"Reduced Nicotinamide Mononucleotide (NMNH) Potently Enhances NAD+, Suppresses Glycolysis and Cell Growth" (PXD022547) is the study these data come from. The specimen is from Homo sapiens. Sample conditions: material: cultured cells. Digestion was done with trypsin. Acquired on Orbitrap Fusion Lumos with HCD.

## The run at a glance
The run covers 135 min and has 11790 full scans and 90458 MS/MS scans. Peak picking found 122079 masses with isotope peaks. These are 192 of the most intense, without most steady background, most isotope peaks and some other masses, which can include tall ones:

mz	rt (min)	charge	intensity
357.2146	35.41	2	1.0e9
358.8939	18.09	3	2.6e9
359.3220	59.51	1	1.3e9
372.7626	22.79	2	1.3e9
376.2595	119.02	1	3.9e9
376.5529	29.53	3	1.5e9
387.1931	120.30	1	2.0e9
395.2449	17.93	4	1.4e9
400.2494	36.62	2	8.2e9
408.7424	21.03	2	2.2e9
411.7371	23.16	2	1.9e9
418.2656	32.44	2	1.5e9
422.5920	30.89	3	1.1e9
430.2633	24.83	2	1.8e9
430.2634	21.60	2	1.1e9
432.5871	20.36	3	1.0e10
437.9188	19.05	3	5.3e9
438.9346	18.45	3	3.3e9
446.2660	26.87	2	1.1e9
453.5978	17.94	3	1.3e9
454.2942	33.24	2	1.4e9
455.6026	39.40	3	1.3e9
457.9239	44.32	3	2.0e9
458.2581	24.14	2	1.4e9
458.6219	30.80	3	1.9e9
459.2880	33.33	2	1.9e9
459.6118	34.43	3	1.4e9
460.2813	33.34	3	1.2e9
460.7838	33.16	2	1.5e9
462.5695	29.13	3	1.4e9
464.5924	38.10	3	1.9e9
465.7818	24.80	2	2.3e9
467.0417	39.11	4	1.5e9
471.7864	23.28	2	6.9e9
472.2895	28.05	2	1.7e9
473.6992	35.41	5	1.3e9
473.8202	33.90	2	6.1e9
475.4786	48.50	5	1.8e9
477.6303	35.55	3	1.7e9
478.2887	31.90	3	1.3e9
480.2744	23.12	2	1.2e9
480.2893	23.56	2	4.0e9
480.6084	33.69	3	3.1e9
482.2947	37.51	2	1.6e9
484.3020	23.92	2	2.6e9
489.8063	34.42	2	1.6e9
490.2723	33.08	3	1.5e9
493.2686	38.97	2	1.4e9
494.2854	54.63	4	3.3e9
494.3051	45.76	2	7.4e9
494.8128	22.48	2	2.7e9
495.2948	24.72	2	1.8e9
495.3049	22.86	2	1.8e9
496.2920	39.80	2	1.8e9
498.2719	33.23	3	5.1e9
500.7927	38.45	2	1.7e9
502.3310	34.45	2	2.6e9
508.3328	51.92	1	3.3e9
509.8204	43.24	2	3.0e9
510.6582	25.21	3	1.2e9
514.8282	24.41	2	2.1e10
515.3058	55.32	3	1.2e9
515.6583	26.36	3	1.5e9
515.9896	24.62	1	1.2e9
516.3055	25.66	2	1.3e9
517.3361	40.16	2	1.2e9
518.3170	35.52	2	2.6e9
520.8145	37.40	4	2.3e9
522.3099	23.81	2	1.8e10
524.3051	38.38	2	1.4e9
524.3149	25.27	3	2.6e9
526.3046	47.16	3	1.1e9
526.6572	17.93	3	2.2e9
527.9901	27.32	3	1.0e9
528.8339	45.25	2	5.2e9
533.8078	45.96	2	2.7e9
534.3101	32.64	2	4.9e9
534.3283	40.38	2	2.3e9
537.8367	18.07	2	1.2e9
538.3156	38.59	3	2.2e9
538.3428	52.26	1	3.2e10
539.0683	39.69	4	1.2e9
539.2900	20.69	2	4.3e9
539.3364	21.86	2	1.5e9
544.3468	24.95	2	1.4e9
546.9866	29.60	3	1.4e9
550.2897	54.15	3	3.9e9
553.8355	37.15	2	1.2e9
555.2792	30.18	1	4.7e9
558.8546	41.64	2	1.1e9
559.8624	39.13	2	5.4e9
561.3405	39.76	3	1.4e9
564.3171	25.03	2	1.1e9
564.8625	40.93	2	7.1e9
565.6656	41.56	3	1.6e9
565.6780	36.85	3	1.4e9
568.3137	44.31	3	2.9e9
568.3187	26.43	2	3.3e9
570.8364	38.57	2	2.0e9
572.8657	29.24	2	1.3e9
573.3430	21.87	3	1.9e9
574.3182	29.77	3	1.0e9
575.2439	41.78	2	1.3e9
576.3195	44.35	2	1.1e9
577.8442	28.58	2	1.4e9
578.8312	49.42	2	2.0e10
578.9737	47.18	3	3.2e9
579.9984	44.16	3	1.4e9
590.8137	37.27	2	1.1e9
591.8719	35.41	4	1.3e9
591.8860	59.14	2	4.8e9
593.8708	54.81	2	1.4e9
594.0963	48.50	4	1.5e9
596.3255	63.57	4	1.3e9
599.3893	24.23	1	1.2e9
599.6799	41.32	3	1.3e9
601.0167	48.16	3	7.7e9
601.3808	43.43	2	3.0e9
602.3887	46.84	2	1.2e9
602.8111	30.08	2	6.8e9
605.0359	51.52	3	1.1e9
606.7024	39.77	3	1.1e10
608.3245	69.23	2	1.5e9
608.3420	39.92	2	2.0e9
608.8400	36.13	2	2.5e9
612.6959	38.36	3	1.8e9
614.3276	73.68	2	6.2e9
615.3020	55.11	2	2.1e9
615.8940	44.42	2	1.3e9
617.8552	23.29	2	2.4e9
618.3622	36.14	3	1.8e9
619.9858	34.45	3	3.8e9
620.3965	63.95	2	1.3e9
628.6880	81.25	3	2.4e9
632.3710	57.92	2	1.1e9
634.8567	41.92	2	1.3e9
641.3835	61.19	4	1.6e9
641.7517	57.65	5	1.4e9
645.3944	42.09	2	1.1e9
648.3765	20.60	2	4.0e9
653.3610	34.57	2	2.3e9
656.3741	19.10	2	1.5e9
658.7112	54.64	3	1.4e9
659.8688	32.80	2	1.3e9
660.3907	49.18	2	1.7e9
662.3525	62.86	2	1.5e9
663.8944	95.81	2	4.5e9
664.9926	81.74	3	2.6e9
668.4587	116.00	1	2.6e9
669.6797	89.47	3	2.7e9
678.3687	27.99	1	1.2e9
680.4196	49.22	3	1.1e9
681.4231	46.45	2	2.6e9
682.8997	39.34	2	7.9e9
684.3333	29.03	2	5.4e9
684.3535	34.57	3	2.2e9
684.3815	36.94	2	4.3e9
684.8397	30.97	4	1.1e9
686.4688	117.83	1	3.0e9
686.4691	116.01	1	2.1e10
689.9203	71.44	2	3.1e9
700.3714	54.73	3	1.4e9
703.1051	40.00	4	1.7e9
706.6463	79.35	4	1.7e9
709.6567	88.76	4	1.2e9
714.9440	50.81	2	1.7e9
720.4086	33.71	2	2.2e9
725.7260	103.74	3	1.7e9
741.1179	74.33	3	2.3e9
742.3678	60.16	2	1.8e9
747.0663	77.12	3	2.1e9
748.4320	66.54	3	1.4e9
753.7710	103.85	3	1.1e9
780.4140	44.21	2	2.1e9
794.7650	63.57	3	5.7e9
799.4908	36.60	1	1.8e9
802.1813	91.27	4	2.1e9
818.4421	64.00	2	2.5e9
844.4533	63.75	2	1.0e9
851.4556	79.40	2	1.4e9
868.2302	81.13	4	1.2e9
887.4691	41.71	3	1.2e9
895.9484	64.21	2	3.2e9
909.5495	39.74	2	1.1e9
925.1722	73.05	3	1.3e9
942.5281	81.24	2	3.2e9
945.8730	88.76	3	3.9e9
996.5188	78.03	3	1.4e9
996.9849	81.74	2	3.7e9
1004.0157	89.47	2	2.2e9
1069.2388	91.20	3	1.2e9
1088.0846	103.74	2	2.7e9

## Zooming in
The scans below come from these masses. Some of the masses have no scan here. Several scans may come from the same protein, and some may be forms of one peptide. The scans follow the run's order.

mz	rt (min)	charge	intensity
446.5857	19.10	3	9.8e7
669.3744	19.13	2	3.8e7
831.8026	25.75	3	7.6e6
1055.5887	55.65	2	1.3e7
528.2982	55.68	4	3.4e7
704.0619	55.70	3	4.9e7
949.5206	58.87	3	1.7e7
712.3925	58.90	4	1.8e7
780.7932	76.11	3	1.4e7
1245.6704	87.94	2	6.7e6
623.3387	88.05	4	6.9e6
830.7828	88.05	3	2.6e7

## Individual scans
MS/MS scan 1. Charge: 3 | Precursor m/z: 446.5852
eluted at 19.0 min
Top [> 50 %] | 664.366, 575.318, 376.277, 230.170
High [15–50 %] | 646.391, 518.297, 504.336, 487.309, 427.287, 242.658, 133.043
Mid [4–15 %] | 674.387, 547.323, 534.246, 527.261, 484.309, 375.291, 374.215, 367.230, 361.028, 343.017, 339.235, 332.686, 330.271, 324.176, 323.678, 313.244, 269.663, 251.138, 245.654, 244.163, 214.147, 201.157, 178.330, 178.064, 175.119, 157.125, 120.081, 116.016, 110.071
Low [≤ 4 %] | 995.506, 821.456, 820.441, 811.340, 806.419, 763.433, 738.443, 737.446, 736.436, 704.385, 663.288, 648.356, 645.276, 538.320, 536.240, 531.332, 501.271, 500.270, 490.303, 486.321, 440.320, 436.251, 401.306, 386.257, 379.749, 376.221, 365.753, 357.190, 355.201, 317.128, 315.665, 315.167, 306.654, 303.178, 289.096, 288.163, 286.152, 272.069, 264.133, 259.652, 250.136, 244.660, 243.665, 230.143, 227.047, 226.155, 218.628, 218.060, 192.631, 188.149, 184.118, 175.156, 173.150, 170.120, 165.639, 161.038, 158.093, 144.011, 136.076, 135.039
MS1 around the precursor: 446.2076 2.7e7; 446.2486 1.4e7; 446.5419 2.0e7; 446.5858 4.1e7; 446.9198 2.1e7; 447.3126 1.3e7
Assigned peaks:
m/z 376.277: y1 +K[TMT6plex]
m/z 504.336: y2 +Q
m/z 664.366: y3 +C[Carbamidomethyl]
m/z 332.686: y3 2+
m/z 763.433: y4 +V
m/z 518.297: b2 +K[TMT6plex]C[Carbamidomethyl]
m/z 259.652: b2 2+
m/z 575.318: b3 +G
m/z 288.163: b3 2+
m/z 674.387: b4 +V
m/z 487.309: y2-NH3
m/z 324.176: y3-NH3 2+
m/z 501.271: b2-NH3
m/z 251.138: b2-NH3 2+
m/z 330.271: a1
m/z 490.303: a2
m/z 547.323: a3
m/z 646.391: a4
m/z 317.128: internal C[Carbamidomethyl]GV
m/z 133.043: immonium C(cam)
m/z 230.170: intact tag
Proposed sequence: K[TMT6plex]C[Carbamidomethyl]GVC[Carbamidomethyl]QK[TMT6plex] [weak, 55%]
Protein: Cysteine and glycine-rich protein 1 (CSRP1, P21291), if the peptide is right

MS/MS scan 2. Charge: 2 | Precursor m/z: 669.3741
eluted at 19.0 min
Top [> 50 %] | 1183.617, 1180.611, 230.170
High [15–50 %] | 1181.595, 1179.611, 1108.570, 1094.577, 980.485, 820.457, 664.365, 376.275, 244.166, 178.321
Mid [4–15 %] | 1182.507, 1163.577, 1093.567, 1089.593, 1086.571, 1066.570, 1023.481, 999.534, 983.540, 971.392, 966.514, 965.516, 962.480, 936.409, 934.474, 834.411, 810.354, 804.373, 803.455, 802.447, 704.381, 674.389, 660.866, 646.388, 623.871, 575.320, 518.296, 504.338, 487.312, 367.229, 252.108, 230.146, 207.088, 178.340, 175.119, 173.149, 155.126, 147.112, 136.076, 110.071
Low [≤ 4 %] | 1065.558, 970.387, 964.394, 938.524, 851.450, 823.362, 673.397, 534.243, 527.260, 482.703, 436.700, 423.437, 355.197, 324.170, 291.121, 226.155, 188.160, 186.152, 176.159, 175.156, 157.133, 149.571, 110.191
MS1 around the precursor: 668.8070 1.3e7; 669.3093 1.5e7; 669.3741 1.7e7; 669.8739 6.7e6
Assigned peaks:
m/z 376.275: y1 +K[TMT6plex]
m/z 504.338: y2 +Q
m/z 664.365: y3 +C[Carbamidomethyl]
m/z 820.457: y5 +GV
m/z 980.485: y6 +C[Carbamidomethyl]
m/z 518.296: b2 +K[TMT6plex]C[Carbamidomethyl]
m/z 575.320: b3 +G
m/z 674.389: b4 +V
m/z 834.411: b5 +C[Carbamidomethyl]
m/z 962.480: b6 +Q
m/z 487.312: y2-NH3
m/z 646.388: a4
m/z 660.866: precursor-NH3 2+
m/z 230.170: intact tag
Proposed sequence: K[TMT6plex]C[Carbamidomethyl]GVC[Carbamidomethyl]QK[TMT6plex] [moderate, 70%]; or [TMT6plex]-KC[Carbamidomethyl]GVC[Carbamidomethyl]QK[TMT6plex] [very weak, 10%]
Protein: Cysteine and glycine-rich protein 1 (CSRP1, P21291)

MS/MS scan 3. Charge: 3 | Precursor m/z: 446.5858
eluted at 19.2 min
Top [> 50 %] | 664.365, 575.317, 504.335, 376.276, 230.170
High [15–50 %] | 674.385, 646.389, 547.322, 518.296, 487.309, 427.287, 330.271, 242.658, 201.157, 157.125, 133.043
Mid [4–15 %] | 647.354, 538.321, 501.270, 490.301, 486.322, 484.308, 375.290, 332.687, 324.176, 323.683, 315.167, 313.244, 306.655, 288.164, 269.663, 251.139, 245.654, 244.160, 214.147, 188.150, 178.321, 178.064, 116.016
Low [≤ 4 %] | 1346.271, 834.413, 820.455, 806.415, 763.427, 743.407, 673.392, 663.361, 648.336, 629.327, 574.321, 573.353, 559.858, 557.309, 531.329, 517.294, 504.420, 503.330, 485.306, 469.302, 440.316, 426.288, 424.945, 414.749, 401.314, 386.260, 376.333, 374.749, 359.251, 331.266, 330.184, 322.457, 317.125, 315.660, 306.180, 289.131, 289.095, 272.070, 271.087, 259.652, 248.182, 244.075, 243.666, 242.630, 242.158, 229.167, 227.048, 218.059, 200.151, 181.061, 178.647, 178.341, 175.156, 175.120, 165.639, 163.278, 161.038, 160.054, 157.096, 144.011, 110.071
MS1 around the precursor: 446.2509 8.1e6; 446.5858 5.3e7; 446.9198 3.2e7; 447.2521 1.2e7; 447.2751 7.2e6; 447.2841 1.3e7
Assigned peaks:
m/z 376.276: y1 +K[TMT6plex]
m/z 504.335: y2 +Q
m/z 664.365: y3 +C[Carbamidomethyl]
m/z 332.687: y3 2+
m/z 763.427: y4 +V
m/z 820.455: y5 +G
m/z 518.296: b2 +K[TMT6plex]C[Carbamidomethyl]
m/z 259.652: b2 2+
m/z 575.317: b3 +G
m/z 288.164: b3 2+
m/z 674.385: b4 +V
m/z 834.413: b5 +C[Carbamidomethyl]
m/z 359.251: y1-NH3
m/z 486.322: y2-H2O
m/z 487.309: y2-NH3
m/z 244.160: y2-NH3 2+
m/z 324.176: y3-NH3 2+
m/z 501.270: b2-NH3
m/z 251.139: b2-NH3 2+
m/z 557.309: b3-H2O
m/z 330.271: a1
m/z 490.301: a2
m/z 547.322: a3
m/z 646.389: a4
m/z 157.096: internal GV
m/z 218.059: internal C[Carbamidomethyl]G
m/z 289.095: internal C[Carbamidomethyl]Q
m/z 317.125: internal C[Carbamidomethyl]GV
m/z 133.043: immonium C(cam)
m/z 230.170: intact tag
Proposed sequence: K[TMT6plex]C[Carbamidomethyl]GVC[Carbamidomethyl]QK[TMT6plex] [moderate, 70%]
Protein: Cysteine and glycine-rich protein 1 (CSRP1, P21291), if the peptide is right

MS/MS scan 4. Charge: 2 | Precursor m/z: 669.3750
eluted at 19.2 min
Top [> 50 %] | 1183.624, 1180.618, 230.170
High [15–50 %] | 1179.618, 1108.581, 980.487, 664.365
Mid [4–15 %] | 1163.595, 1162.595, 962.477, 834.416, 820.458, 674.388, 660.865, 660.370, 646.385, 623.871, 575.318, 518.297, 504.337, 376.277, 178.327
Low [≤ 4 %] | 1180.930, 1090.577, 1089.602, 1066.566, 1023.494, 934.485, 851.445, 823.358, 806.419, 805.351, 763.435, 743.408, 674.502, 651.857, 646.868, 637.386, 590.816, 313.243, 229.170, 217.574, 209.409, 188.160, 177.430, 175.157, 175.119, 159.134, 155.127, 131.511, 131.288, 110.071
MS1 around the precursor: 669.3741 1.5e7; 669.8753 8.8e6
Assigned peaks:
m/z 376.277: y1 +K[TMT6plex]
m/z 504.337: y2 +Q
m/z 664.365: y3 +C[Carbamidomethyl]
m/z 763.435: y4 +V
m/z 820.458: y5 +G
m/z 980.487: y6 +C[Carbamidomethyl]
m/z 518.297: b2 +K[TMT6plex]C[Carbamidomethyl]
m/z 575.318: b3 +G
m/z 674.388: b4 +V
m/z 834.416: b5 +C[Carbamidomethyl]
m/z 962.477: b6 +Q
m/z 806.419: a5
m/z 934.485: a6
m/z 660.370: precursor-H2O 2+
m/z 660.865: precursor-NH3 2+
m/z 230.170: intact tag
Proposed sequence: K[TMT6plex]C[Carbamidomethyl]GVC[Carbamidomethyl]QK[TMT6plex] [moderate, 75%]; or [TMT6plex]-KC[Carbamidomethyl]GVC[Carbamidomethyl]QK[TMT6plex] [very weak, 15%]
Protein: Cysteine and glycine-rich protein 1 (CSRP1, P21291)

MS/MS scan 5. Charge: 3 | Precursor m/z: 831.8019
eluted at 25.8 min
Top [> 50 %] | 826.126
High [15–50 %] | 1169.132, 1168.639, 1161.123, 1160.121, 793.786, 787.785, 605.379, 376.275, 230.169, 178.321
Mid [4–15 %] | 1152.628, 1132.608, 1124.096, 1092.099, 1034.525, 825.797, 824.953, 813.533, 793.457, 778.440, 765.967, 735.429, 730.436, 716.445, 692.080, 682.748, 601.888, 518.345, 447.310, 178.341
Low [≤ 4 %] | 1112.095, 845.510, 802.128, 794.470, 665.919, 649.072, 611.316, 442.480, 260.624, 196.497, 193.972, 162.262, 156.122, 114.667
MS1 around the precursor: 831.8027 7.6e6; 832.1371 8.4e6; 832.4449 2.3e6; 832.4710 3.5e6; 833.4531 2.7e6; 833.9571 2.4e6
Assigned peaks: nothing assigned
Proposed sequence: no confident match

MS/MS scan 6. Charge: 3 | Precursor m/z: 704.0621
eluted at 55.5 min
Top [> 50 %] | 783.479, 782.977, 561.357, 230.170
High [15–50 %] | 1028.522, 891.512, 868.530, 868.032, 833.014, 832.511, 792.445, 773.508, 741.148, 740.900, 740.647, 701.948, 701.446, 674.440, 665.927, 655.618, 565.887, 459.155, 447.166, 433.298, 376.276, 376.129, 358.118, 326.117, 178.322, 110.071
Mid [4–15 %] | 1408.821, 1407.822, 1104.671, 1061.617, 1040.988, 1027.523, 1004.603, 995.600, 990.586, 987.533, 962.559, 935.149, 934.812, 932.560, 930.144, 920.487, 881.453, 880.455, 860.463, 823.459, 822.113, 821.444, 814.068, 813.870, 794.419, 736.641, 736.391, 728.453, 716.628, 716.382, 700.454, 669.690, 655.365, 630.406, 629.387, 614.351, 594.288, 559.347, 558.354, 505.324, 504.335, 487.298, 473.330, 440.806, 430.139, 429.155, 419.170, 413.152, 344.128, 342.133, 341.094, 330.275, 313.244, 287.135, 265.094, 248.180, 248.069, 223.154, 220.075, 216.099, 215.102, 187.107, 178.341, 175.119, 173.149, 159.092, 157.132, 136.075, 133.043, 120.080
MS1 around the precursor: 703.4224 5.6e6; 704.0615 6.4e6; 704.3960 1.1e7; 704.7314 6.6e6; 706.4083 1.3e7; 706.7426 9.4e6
Assigned peaks:
m/z 376.276: y1 +K[TMT6plex]
m/z 433.298: y2 +G
m/z 504.335: y3 +A
m/z 561.357: y4 +G
m/z 674.440: y5 +I
m/z 773.508: y6 +V
m/z 565.887: y7 2+ +K[TMT6plex]
m/z 630.406: y8 2+ +E
m/z 665.927: y9 2+ +A
m/z 701.446: y10 2+ +A
m/z 782.977: y11 2+ +Y
m/z 832.511: y12 2+ +V
m/z 868.032: y13 2+ +A
m/z 248.069: b2 +C[Carbamidomethyl]S
m/z 376.129: b3 +Q
m/z 447.166: b4 +A
m/z 358.118: b3-H2O
m/z 429.155: b4-H2O
m/z 430.139: b4-NH3
m/z 133.043: a1
m/z 220.075: a2
m/z 419.170: a4
m/z 287.135: internal SQA
m/z 629.387: internal AAEK[TMT6plex]
m/z 136.075: immonium Y
m/z 230.170: intact tag
m/z 701.948: y10 2+ M+1
m/z 783.479: y11 2+ M+1
m/z 833.014: y12 2+ M+1
m/z 868.530: y13 2+ M+1
Proposed sequence: C[Carbamidomethyl]SQAVYAAEK[TMT6plex]VIGAGK[TMT6plex] [very strong, 99%]
Protein: Cysteine and glycine-rich protein 1 (CSRP1, P21291)

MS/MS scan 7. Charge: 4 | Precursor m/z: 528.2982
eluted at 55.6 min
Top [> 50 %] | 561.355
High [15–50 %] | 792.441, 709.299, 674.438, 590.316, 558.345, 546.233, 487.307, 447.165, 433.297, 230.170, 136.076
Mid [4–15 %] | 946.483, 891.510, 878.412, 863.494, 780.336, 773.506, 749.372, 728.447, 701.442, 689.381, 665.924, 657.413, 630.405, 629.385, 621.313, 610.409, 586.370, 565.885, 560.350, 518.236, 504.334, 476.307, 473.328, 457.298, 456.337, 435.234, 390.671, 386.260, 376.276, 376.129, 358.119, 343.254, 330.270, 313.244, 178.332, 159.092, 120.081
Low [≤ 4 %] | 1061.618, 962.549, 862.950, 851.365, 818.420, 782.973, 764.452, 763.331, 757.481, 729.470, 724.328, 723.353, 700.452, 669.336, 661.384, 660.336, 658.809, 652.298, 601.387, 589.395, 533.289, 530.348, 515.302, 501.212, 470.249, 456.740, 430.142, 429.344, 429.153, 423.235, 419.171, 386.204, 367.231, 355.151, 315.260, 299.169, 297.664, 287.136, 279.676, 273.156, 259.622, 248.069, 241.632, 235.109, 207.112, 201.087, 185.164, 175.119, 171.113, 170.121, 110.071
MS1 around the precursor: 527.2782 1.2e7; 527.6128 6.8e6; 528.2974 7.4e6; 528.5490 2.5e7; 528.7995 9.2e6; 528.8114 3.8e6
Same neutral mass as scan 6, at another charge and at about the same time. Recurring here: that scan's y4, y5, y6, y7 2+, y8 2+, y9 2+, y10 2+ and y11 2+.
Assigned peaks:
m/z 376.276: y1 +K[TMT6plex]
m/z 433.297: y2 +G
m/z 504.334: y3 +A
m/z 561.355: y4 +G
m/z 674.438: y5 +I
m/z 773.506: y6 +V
m/z 565.885: y7 2+ +K[TMT6plex]
m/z 630.405: y8 2+ +E
m/z 665.924: y9 2+ +A
m/z 701.442: y10 2+ +A
m/z 782.973: y11 2+ +Y
m/z 248.069: b2 +C[Carbamidomethyl]S
m/z 376.129: b3 +Q
m/z 447.165: b4 +A
m/z 546.233: b5 +V
m/z 709.299: b6 +Y
m/z 780.336: b7 +A
m/z 851.365: b8 +A
m/z 669.336: b10 2+ +EK[TMT6plex]
m/z 487.307: y3-NH3
m/z 657.413: y5-NH3
m/z 358.119: b3-H2O
m/z 429.153: b4-H2O
m/z 430.142: b4-NH3
m/z 660.336: b10-H2O 2+
m/z 419.171: a4
m/z 518.236: a5
m/z 171.113: internal AV
m/z 201.087: internal AE
m/z 207.112: internal YA-CO
m/z 235.109: internal YA
m/z 287.136: internal SQA
m/z 299.169: internal QAV
m/z 386.204: internal SQAV
m/z 558.345: internal AEK[TMT6plex]
m/z 629.385: internal AAEK[TMT6plex]
m/z 136.076: immonium Y
m/z 230.170: intact tag
Proposed sequence: C[Carbamidomethyl]SQAVYAAEK[TMT6plex]VIGAGK[TMT6plex] [very strong, 99%]
Protein: Cysteine and glycine-rich protein 1 (CSRP1, P21291)

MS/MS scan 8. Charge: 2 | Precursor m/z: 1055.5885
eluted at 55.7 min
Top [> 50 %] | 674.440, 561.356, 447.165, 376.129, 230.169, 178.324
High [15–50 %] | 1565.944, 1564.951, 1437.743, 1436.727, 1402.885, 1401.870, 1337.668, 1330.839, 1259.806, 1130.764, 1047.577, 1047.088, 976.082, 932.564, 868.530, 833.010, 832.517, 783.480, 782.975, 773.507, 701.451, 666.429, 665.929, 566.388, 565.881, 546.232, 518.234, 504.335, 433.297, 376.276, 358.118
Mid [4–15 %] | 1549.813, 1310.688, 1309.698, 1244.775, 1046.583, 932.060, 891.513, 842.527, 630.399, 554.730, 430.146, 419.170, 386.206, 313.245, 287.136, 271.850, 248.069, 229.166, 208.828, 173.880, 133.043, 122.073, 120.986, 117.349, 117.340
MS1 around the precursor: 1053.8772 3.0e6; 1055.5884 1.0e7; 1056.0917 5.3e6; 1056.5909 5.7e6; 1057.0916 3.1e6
Same neutral mass as scan 7, at another charge and at about the same time. The peaks in common include scan 7's y3, y4, y5, y6, y8 2+, y9 2+, y10 2+ and y11 2+.
Assigned peaks:
m/z 376.276: y1 +K[TMT6plex]
m/z 433.297: y2 +G
m/z 504.335: y3 +A
m/z 561.356: y4 +G
m/z 674.440: y5 +I
m/z 773.507: y6 +V
m/z 1130.764: y7 +K[TMT6plex]
m/z 1259.806: y8 +E
m/z 630.399: y8 2+
m/z 1330.839: y9 +A
m/z 665.929: y9 2+
m/z 1401.870: y10 +A
m/z 701.451: y10 2+
m/z 1564.951: y11 +Y
m/z 782.975: y11 2+
m/z 832.517: y12 2+ +V
m/z 932.060: y14 2+ +QA
m/z 248.069: b2 +C[Carbamidomethyl]S
m/z 376.129: b3 +Q
m/z 447.165: b4 +A
m/z 546.232: b5 +V
m/z 1337.668: b10
m/z 1436.727: b11 +V
m/z 1549.813: b12 +I
m/z 358.118: b3-H2O
m/z 430.146: b4-NH3
m/z 133.043: a1
m/z 419.170: a4
m/z 1046.583: precursor-H2O 2+
m/z 1047.088: precursor-NH3 2+
m/z 287.136: internal SQA
m/z 386.206: internal SQAV
m/z 230.169: intact tag
m/z 666.429: y9 2+ M+1
m/z 932.564: y14 2+ M+1
m/z 1402.885: y10 M+1
m/z 1565.944: y11 M+1
Proposed sequence: C[Carbamidomethyl]SQAVYAAEK[TMT6plex]VIGAGK[TMT6plex] [very strong, 99%]
Protein: Cysteine and glycine-rich protein 1 (CSRP1, P21291)

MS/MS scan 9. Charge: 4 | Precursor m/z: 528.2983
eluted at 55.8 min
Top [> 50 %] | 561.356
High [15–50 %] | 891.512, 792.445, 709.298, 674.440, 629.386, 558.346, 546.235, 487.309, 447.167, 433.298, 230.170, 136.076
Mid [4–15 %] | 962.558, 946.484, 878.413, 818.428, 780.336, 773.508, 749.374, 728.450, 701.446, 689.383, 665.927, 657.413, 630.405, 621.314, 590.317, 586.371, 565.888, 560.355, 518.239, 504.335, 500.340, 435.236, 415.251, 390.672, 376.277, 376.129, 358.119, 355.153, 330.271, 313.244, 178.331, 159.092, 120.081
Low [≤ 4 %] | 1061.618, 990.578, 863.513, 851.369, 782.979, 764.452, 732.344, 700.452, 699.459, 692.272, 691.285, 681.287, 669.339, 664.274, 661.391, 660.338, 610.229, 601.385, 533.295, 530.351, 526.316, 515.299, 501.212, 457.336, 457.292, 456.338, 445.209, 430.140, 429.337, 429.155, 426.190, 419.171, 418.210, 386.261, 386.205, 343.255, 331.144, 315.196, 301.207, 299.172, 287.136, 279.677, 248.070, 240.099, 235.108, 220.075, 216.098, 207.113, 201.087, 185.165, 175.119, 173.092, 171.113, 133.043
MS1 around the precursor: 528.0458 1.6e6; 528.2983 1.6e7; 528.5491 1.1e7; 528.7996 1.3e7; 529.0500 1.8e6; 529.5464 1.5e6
Same neutral mass as scan 6, in a different charge state and at about the same time. Recurring here: scan 6's y4, y5, y6, y7 2+, y8 2+, y9 2+, y10 2+ and y11 2+.
Assigned peaks:
m/z 376.277: y1 +K[TMT6plex]
m/z 433.298: y2 +G
m/z 504.335: y3 +A
m/z 561.356: y4 +G
m/z 674.440: y5 +I
m/z 773.508: y6 +V
m/z 565.888: y7 2+ +K[TMT6plex]
m/z 630.405: y8 2+ +E
m/z 665.927: y9 2+ +A
m/z 701.446: y10 2+ +A
m/z 782.979: y11 2+ +Y
m/z 248.070: b2 +C[Carbamidomethyl]S
m/z 376.129: b3 +Q
m/z 447.167: b4 +A
m/z 546.235: b5 +V
m/z 709.298: b6 +Y
m/z 780.336: b7 +A
m/z 851.369: b8 +A
m/z 669.339: b10 2+ +EK[TMT6plex]
m/z 487.309: y3-NH3
m/z 657.413: y5-NH3
m/z 358.119: b3-H2O
m/z 429.155: b4-H2O
m/z 430.140: b4-NH3
m/z 691.285: b6-H2O
m/z 692.272: b6-NH3
m/z 660.338: b10-H2O 2+
m/z 133.043: a1
m/z 220.075: a2
m/z 419.171: a4
m/z 518.239: a5
m/z 171.113: internal AV
m/z 173.092: internal AE-CO
m/z 201.087: internal AE
m/z 207.113: internal YA-CO
m/z 216.098: internal SQ
m/z 235.108: internal YA
m/z 287.136: internal SQA
m/z 299.172: internal QAV
m/z 386.205: internal SQAV
m/z 429.337: internal K[TMT6plex]V-CO
m/z 457.336: internal K[TMT6plex]V
m/z 558.346: internal AEK[TMT6plex]
m/z 629.386: internal AAEK[TMT6plex]
m/z 699.459: internal EK[TMT6plex]VI
m/z 136.076: immonium Y
m/z 230.170: intact tag
Proposed sequence: C[Carbamidomethyl]SQAVYAAEK[TMT6plex]VIGAGK[TMT6plex] [very strong, 99%]
Protein: Cysteine and glycine-rich protein 1 (CSRP1, P21291)

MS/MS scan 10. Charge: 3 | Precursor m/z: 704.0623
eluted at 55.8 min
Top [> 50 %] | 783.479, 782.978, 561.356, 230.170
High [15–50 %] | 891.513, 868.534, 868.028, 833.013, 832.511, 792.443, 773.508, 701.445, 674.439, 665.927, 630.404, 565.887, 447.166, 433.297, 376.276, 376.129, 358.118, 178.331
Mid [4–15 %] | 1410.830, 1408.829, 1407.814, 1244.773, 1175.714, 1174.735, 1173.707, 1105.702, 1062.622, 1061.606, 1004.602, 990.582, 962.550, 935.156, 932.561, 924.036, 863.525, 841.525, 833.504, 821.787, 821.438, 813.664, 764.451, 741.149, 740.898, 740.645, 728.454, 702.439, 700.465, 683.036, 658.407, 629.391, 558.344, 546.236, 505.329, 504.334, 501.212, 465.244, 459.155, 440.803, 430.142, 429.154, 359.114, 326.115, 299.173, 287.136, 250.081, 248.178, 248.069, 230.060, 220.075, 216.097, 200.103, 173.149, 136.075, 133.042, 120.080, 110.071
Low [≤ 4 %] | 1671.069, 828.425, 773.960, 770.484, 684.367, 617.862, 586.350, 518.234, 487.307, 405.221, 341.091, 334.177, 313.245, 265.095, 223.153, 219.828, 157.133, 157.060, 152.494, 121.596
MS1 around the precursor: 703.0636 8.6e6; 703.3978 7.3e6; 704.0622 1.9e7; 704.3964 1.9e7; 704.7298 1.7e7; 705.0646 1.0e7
The same precursor as scan 6 and at about the same time. Recurring here: that scan's y6, y7 2+, y8 2+, y9 2+, y10 2+, y11 2+, y12 2+ and y13 2+.
Assigned peaks:
m/z 376.276: y1 +K[TMT6plex]
m/z 433.297: y2 +G
m/z 504.334: y3 +A
m/z 561.356: y4 +G
m/z 674.439: y5 +I
m/z 773.508: y6 +V
m/z 565.887: y7 2+ +K[TMT6plex]
m/z 630.404: y8 2+ +E
m/z 665.927: y9 2+ +A
m/z 701.445: y10 2+ +A
m/z 782.978: y11 2+ +Y
m/z 832.511: y12 2+ +V
m/z 868.028: y13 2+ +A
m/z 248.069: b2 +C[Carbamidomethyl]S
m/z 376.129: b3 +Q
m/z 447.166: b4 +A
m/z 546.236: b5 +V
m/z 487.307: y3-NH3
m/z 230.060: b2-H2O
m/z 358.118: b3-H2O
m/z 429.154: b4-H2O
m/z 430.142: b4-NH3
m/z 133.042: a1
m/z 220.075: a2
m/z 200.103: internal QA
m/z 216.097: internal SQ
m/z 287.136: internal SQA
m/z 299.173: internal QAV
m/z 334.177: internal AVY
m/z 558.344: internal AEK[TMT6plex]
m/z 136.075: immonium Y
m/z 230.170: intact tag
m/z 783.479: y11 2+ M+1
m/z 833.013: y12 2+ M+1
m/z 868.534: y13 2+ M+1
Proposed sequence: C[Carbamidomethyl]SQAVYAAEK[TMT6plex]VIGAGK[TMT6plex] [very strong, 99%]
Protein: Cysteine and glycine-rich protein 1 (CSRP1, P21291)

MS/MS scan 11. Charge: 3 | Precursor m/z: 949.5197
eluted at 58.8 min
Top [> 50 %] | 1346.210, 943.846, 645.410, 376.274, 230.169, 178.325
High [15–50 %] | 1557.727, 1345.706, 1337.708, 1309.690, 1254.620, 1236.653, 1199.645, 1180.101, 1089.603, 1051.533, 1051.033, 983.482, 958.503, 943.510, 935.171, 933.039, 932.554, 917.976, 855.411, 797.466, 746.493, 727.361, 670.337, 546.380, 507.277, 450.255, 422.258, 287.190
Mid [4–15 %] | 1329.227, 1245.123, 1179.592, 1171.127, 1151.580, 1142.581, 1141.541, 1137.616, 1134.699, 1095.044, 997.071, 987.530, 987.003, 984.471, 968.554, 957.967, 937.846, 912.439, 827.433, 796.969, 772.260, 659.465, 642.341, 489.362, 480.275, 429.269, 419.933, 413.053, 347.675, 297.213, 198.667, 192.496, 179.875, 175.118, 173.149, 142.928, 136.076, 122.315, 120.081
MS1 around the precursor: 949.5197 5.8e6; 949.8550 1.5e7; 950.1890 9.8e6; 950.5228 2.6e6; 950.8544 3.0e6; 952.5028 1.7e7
Assigned peaks:
m/z 376.274: y1 +K[TMT6plex]
m/z 489.362: y2 +I
m/z 546.380: y3 +G
m/z 659.465: y4 +L
m/z 746.493: y5 +S
m/z 932.554: y7 +GE
m/z 645.410: y8 2+ +K[TMT6plex]
m/z 796.969: y11 2+ +STD
m/z 287.190: b1 +[TMT6plex]-G
m/z 450.255: b2 +Y
m/z 507.277: b3 +G
m/z 670.337: b4 +Y
m/z 727.361: b5 +G
m/z 855.411: b6 +Q
m/z 912.439: b7 +G
m/z 983.482: b8 +A
m/z 1141.541: b10 +GT
m/z 1254.620: b11 +L
m/z 1557.727: b14 +STD
m/z 1051.033: b17 2+ +K[TMT6plex]GE
m/z 1179.592: b20 2+ +SLG
m/z 429.269: y6-H2O 2+
m/z 1142.581: b19-NH3 2+
m/z 422.258: a2
m/z 642.341: a4
m/z 943.510: precursor-H2O 3+
m/z 943.846: precursor-NH3 3+
m/z 136.076: immonium Y
m/z 230.169: intact tag
m/z 797.466: y11 2+ M+1
m/z 1051.533: b17 2+ M+1
m/z 1180.101: b20 2+ M+1
Proposed sequence: [TMT6plex]-GYGYGQGAGTLSTDK[TMT6plex]GESLGIK[TMT6plex] [very strong, 99%]
Protein: Cysteine and glycine-rich protein 1 (CSRP1, P21291)

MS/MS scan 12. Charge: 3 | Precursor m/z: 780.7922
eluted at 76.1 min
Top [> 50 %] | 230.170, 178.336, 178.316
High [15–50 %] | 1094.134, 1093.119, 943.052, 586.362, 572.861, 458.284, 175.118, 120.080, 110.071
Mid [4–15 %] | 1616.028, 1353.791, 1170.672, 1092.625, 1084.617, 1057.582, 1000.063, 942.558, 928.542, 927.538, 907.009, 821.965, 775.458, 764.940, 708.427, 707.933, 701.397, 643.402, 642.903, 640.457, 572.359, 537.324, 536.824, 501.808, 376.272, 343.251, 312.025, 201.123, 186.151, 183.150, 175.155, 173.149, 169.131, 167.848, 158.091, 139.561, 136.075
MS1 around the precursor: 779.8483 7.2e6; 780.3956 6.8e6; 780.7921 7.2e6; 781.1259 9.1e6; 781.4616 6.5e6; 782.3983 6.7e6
Assigned peaks:
m/z 175.118: y1 +R
m/z 586.362: y6
m/z 927.538: y9 +NNL
m/z 343.251: b1 +[TMT6plex]-L
m/z 458.284: b2 +D
m/z 536.824: b6 2+
m/z 642.903: b8 2+ +VL
m/z 158.091: y1-NH3
m/z 230.170: intact tag
m/z 537.324: b6 2+ M+1
m/z 643.402: b8 2+ M+1
m/z 928.542: y9 M+1
Proposed sequence: [TMT6plex]-LDGEK[TMT6plex]AVLENNLGAAVLR [strong, 85%]
Protein: Methionine adenosyltransferase 2 subunit beta (MAT2B, Q9NZL9)

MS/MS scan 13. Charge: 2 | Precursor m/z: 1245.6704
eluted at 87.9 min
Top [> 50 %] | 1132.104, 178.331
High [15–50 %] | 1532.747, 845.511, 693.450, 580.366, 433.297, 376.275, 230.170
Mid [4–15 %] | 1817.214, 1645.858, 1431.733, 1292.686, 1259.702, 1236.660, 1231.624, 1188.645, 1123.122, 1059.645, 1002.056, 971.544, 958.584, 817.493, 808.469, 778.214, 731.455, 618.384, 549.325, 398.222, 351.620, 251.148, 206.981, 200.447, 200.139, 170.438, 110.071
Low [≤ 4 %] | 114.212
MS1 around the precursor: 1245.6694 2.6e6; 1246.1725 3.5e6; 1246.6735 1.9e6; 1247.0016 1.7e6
Assigned peaks:
m/z 376.275: y1 +K[TMT6plex]
m/z 433.297: y2 +G
m/z 580.366: y3 +F
m/z 693.450: y4 +I
m/z 808.469: y5 +D
m/z 971.544: y6 +Y
m/z 1231.624: y8 +EM
m/z 1532.747: y11 +TAE
m/z 1645.858: y12 +I
m/z 1002.056: y13 2+ +K[TMT6plex]
m/z 1132.104: y15 2+ +PY
m/z 1188.645: y16 2+ +L
m/z 845.511: b5
m/z 958.584: b6 +I
m/z 1059.645: b7 +T
m/z 1259.702: b9 +AE
m/z 1123.122: y15-H2O 2+
m/z 200.139: a2
m/z 1236.660: precursor-H2O 2+
m/z 618.384: internal PYK[TMT6plex]
m/z 230.170: intact tag
Proposed sequence: NLPYK[TMT6plex]ITAEEMYDIFGK[TMT6plex] [very strong, 99%]
Protein: Splicing factor 3B subunit 6 (SF3B6, Q9Y3B4)

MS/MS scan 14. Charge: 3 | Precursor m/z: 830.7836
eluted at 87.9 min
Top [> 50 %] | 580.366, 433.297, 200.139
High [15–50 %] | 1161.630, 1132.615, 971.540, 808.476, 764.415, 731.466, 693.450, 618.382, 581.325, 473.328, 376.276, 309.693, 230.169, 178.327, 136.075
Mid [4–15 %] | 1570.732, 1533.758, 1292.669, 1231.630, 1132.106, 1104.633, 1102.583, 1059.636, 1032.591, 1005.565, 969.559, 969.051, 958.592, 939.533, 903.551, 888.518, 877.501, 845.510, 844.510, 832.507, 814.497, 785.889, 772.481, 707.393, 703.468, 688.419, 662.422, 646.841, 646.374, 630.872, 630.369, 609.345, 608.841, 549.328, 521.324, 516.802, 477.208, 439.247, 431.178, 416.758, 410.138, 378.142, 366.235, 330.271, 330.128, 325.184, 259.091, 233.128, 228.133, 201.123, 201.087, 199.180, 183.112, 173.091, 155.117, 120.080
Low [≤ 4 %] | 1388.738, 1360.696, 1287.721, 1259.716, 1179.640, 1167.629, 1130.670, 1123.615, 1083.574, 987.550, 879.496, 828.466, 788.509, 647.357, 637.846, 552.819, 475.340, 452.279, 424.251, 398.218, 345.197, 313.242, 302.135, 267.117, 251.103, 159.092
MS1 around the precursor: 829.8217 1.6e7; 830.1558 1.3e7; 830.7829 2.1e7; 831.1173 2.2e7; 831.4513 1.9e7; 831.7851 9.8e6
Same neutral mass as scan 13, at another charge and at about the same time. Recurring here: that scan's y1, y2, y3, y4, y5, y6, y8 and y15 2+.
Assigned peaks:
m/z 376.276: y1 +K[TMT6plex]
m/z 433.297: y2 +G
m/z 580.366: y3 +F
m/z 693.450: y4 +I
m/z 808.476: y5 +D
m/z 971.540: y6 +Y
m/z 1102.583: y7 +M
m/z 1231.630: y8 +E
m/z 1083.574: y14 2+
m/z 1132.106: y15 2+ +P
m/z 228.133: b2 +NL
m/z 325.184: b3 +P
m/z 845.510: b5 +YK[TMT6plex]
m/z 958.592: b6 +I
m/z 1059.636: b7 +T
m/z 1130.670: b8 +A
m/z 1259.716: b9 +E
m/z 630.369: b9 2+
m/z 1179.640: y16-H2O 2+
m/z 521.324: b7-H2O 2+
m/z 200.139: a2
m/z 173.091: internal TA
m/z 201.087: internal AE
m/z 259.091: internal EE
m/z 302.135: internal TAE
m/z 330.128: internal AEE
m/z 410.138: internal MYD
m/z 431.178: internal TAEE
m/z 618.382: internal PYK[TMT6plex]
m/z 731.466: internal LPYK[TMT6plex]
m/z 832.507: internal PYK[TMT6plex]IT
m/z 903.551: internal PYK[TMT6plex]ITA
m/z 120.080: immonium F
m/z 136.075: immonium Y
m/z 230.169: intact tag
m/z 630.872: b9 2+ M+1
Proposed sequence: NLPYK[TMT6plex]ITAEEMYDIFGK[TMT6plex] [very strong, 99%]
Protein: Splicing factor 3B subunit 6 (SF3B6, Q9Y3B4)

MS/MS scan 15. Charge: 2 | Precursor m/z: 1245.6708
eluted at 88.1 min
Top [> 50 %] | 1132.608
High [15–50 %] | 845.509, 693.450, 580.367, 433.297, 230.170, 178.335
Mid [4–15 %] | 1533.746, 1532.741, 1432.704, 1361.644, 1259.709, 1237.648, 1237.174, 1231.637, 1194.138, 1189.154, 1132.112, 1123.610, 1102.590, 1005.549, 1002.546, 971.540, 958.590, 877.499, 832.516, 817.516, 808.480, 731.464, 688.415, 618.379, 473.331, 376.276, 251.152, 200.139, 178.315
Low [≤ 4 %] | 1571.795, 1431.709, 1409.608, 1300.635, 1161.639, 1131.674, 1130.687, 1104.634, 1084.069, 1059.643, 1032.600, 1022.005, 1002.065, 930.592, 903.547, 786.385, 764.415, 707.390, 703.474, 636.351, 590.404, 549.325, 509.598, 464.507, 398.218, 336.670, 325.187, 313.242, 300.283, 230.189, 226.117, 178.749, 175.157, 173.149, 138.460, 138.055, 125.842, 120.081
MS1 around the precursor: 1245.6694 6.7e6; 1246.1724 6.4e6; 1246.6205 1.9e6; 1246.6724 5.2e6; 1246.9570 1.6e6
The same precursor as scan 13 and at about the same time. Recurring here: scan 13's y3, y4, y5, y6, y8, y11, y13 2+ and y15 2+.
Assigned peaks:
m/z 376.276: y1 +K[TMT6plex]
m/z 433.297: y2 +G
m/z 580.367: y3 +F
m/z 693.450: y4 +I
m/z 808.480: y5 +D
m/z 971.540: y6 +Y
m/z 1102.590: y7 +M
m/z 1231.637: y8 +E
m/z 1431.709: y10 +AE
m/z 1532.741: y11 +T
m/z 1002.065: y13 2+ +K[TMT6plex]I
m/z 1132.112: y15 2+ +PY
m/z 325.187: b3 +NLP
m/z 845.509: b5 +YK[TMT6plex]
m/z 958.590: b6 +I
m/z 1059.643: b7 +T
m/z 1130.687: b8 +A
m/z 1259.709: b9 +E
m/z 1123.610: y15-NH3 2+
m/z 200.139: a2
m/z 817.516: a5
m/z 1237.174: precursor-NH3 2+
m/z 618.379: internal PYK[TMT6plex]
m/z 731.464: internal LPYK[TMT6plex]
m/z 832.516: internal PYK[TMT6plex]IT
m/z 903.547: internal PYK[TMT6plex]ITA
m/z 120.081: immonium F
m/z 230.170: intact tag
m/z 1432.704: y10 M+1
m/z 1533.746: y11 M+1
Proposed sequence: NLPYK[TMT6plex]ITAEEMYDIFGK[TMT6plex] [very strong, 99%]
Protein: Splicing factor 3B subunit 6 (SF3B6, Q9Y3B4)

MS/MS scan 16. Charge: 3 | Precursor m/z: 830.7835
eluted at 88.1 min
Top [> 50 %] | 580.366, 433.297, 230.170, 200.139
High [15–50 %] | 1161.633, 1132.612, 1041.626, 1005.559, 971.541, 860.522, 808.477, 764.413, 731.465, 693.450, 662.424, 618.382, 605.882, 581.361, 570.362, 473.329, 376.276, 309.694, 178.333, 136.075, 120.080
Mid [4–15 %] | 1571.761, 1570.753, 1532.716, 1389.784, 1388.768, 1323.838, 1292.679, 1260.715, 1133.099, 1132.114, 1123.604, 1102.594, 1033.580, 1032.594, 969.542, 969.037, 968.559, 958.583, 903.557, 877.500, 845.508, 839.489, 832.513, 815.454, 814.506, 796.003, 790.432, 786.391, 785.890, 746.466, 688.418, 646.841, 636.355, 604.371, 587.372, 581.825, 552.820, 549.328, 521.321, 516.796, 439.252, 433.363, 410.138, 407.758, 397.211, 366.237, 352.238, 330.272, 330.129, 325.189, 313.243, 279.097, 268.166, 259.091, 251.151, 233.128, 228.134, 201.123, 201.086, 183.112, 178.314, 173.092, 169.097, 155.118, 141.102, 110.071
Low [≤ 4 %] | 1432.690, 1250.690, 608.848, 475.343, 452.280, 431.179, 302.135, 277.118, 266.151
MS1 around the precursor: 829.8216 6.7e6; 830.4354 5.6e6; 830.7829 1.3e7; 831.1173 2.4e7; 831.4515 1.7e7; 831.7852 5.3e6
Same precursor as scan 14 and at about the same time. Shared peaks include scan 14's b5, y1, y2, y3, y4, y5, y6 and y15 2+.
Assigned peaks:
m/z 376.276: y1 +K[TMT6plex]
m/z 433.297: y2 +G
m/z 580.366: y3 +F
m/z 693.450: y4 +I
m/z 808.477: y5 +D
m/z 971.541: y6 +Y
m/z 1132.114: y15 2+
m/z 228.134: b2 +NL
m/z 325.189: b3 +P
m/z 845.508: b5 +YK[TMT6plex]
m/z 1388.768: b10
m/z 1123.604: y15-NH3 2+
m/z 1041.626: b7-H2O
m/z 521.321: b7-H2O 2+
m/z 200.139: a2
m/z 302.135: internal TAE
m/z 330.129: internal AEE
m/z 410.138: internal MYD
m/z 431.179: internal TAEE
m/z 618.382: internal PYK[TMT6plex]
m/z 731.465: internal LPYK[TMT6plex]
m/z 832.513: internal PYK[TMT6plex]IT
m/z 903.557: internal PYK[TMT6plex]ITA
m/z 120.080: immonium F
m/z 136.075: immonium Y
m/z 230.170: intact tag
Proposed sequence: NLPYK[TMT6plex]ITAEEMYDIFGK[TMT6plex] [very strong, 99%]
Protein: Splicing factor 3B subunit 6 (SF3B6, Q9Y3B4)

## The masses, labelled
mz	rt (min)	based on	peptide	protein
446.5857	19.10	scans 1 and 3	K[TMT6plex]C[Carbamidomethyl]GVC[Carbamidomethyl]QK[TMT6plex] (uncertain)	CSRP1, if the peptide is right
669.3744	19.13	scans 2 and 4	K[TMT6plex]C[Carbamidomethyl]GVC[Carbamidomethyl]QK[TMT6plex] (site uncertain)	CSRP1
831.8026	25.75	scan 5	unknown	-
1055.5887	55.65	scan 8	C[Carbamidomethyl]SQAVYAAEK[TMT6plex]VIGAGK[TMT6plex]	CSRP1
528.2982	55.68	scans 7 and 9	C[Carbamidomethyl]SQAVYAAEK[TMT6plex]VIGAGK[TMT6plex]	CSRP1
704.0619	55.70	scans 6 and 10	C[Carbamidomethyl]SQAVYAAEK[TMT6plex]VIGAGK[TMT6plex]	CSRP1
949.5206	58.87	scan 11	[TMT6plex]-GYGYGQGAGTLSTDK[TMT6plex]GESLGIK[TMT6plex]	CSRP1
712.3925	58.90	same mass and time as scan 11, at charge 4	[TMT6plex]-GYGYGQGAGTLSTDK[TMT6plex]GESLGIK[TMT6plex]	CSRP1
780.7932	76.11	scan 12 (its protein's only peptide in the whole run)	[TMT6plex]-LDGEK[TMT6plex]AVLENNLGAAVLR	MAT2B (rests on one peptide)
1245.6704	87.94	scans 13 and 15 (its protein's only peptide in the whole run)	NLPYK[TMT6plex]ITAEEMYDIFGK[TMT6plex]	SF3B6 (rests on one peptide)
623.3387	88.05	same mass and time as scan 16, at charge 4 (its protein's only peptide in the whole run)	NLPYK[TMT6plex]ITAEEMYDIFGK[TMT6plex]	SF3B6 (rests on one peptide)
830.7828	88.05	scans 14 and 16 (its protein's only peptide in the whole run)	NLPYK[TMT6plex]ITAEEMYDIFGK[TMT6plex]	SF3B6 (rests on one peptide)

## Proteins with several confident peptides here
- Scans 2, 4, 6, 7, 8, 9, 10 and 11: 3 peptides of Cysteine and glycine-rich protein 1 (CSRP1, P21291). These scans cover residues 9-15, 70-91 and 122-137 of its 193 residues. Scans 1 and 3 may belong here too.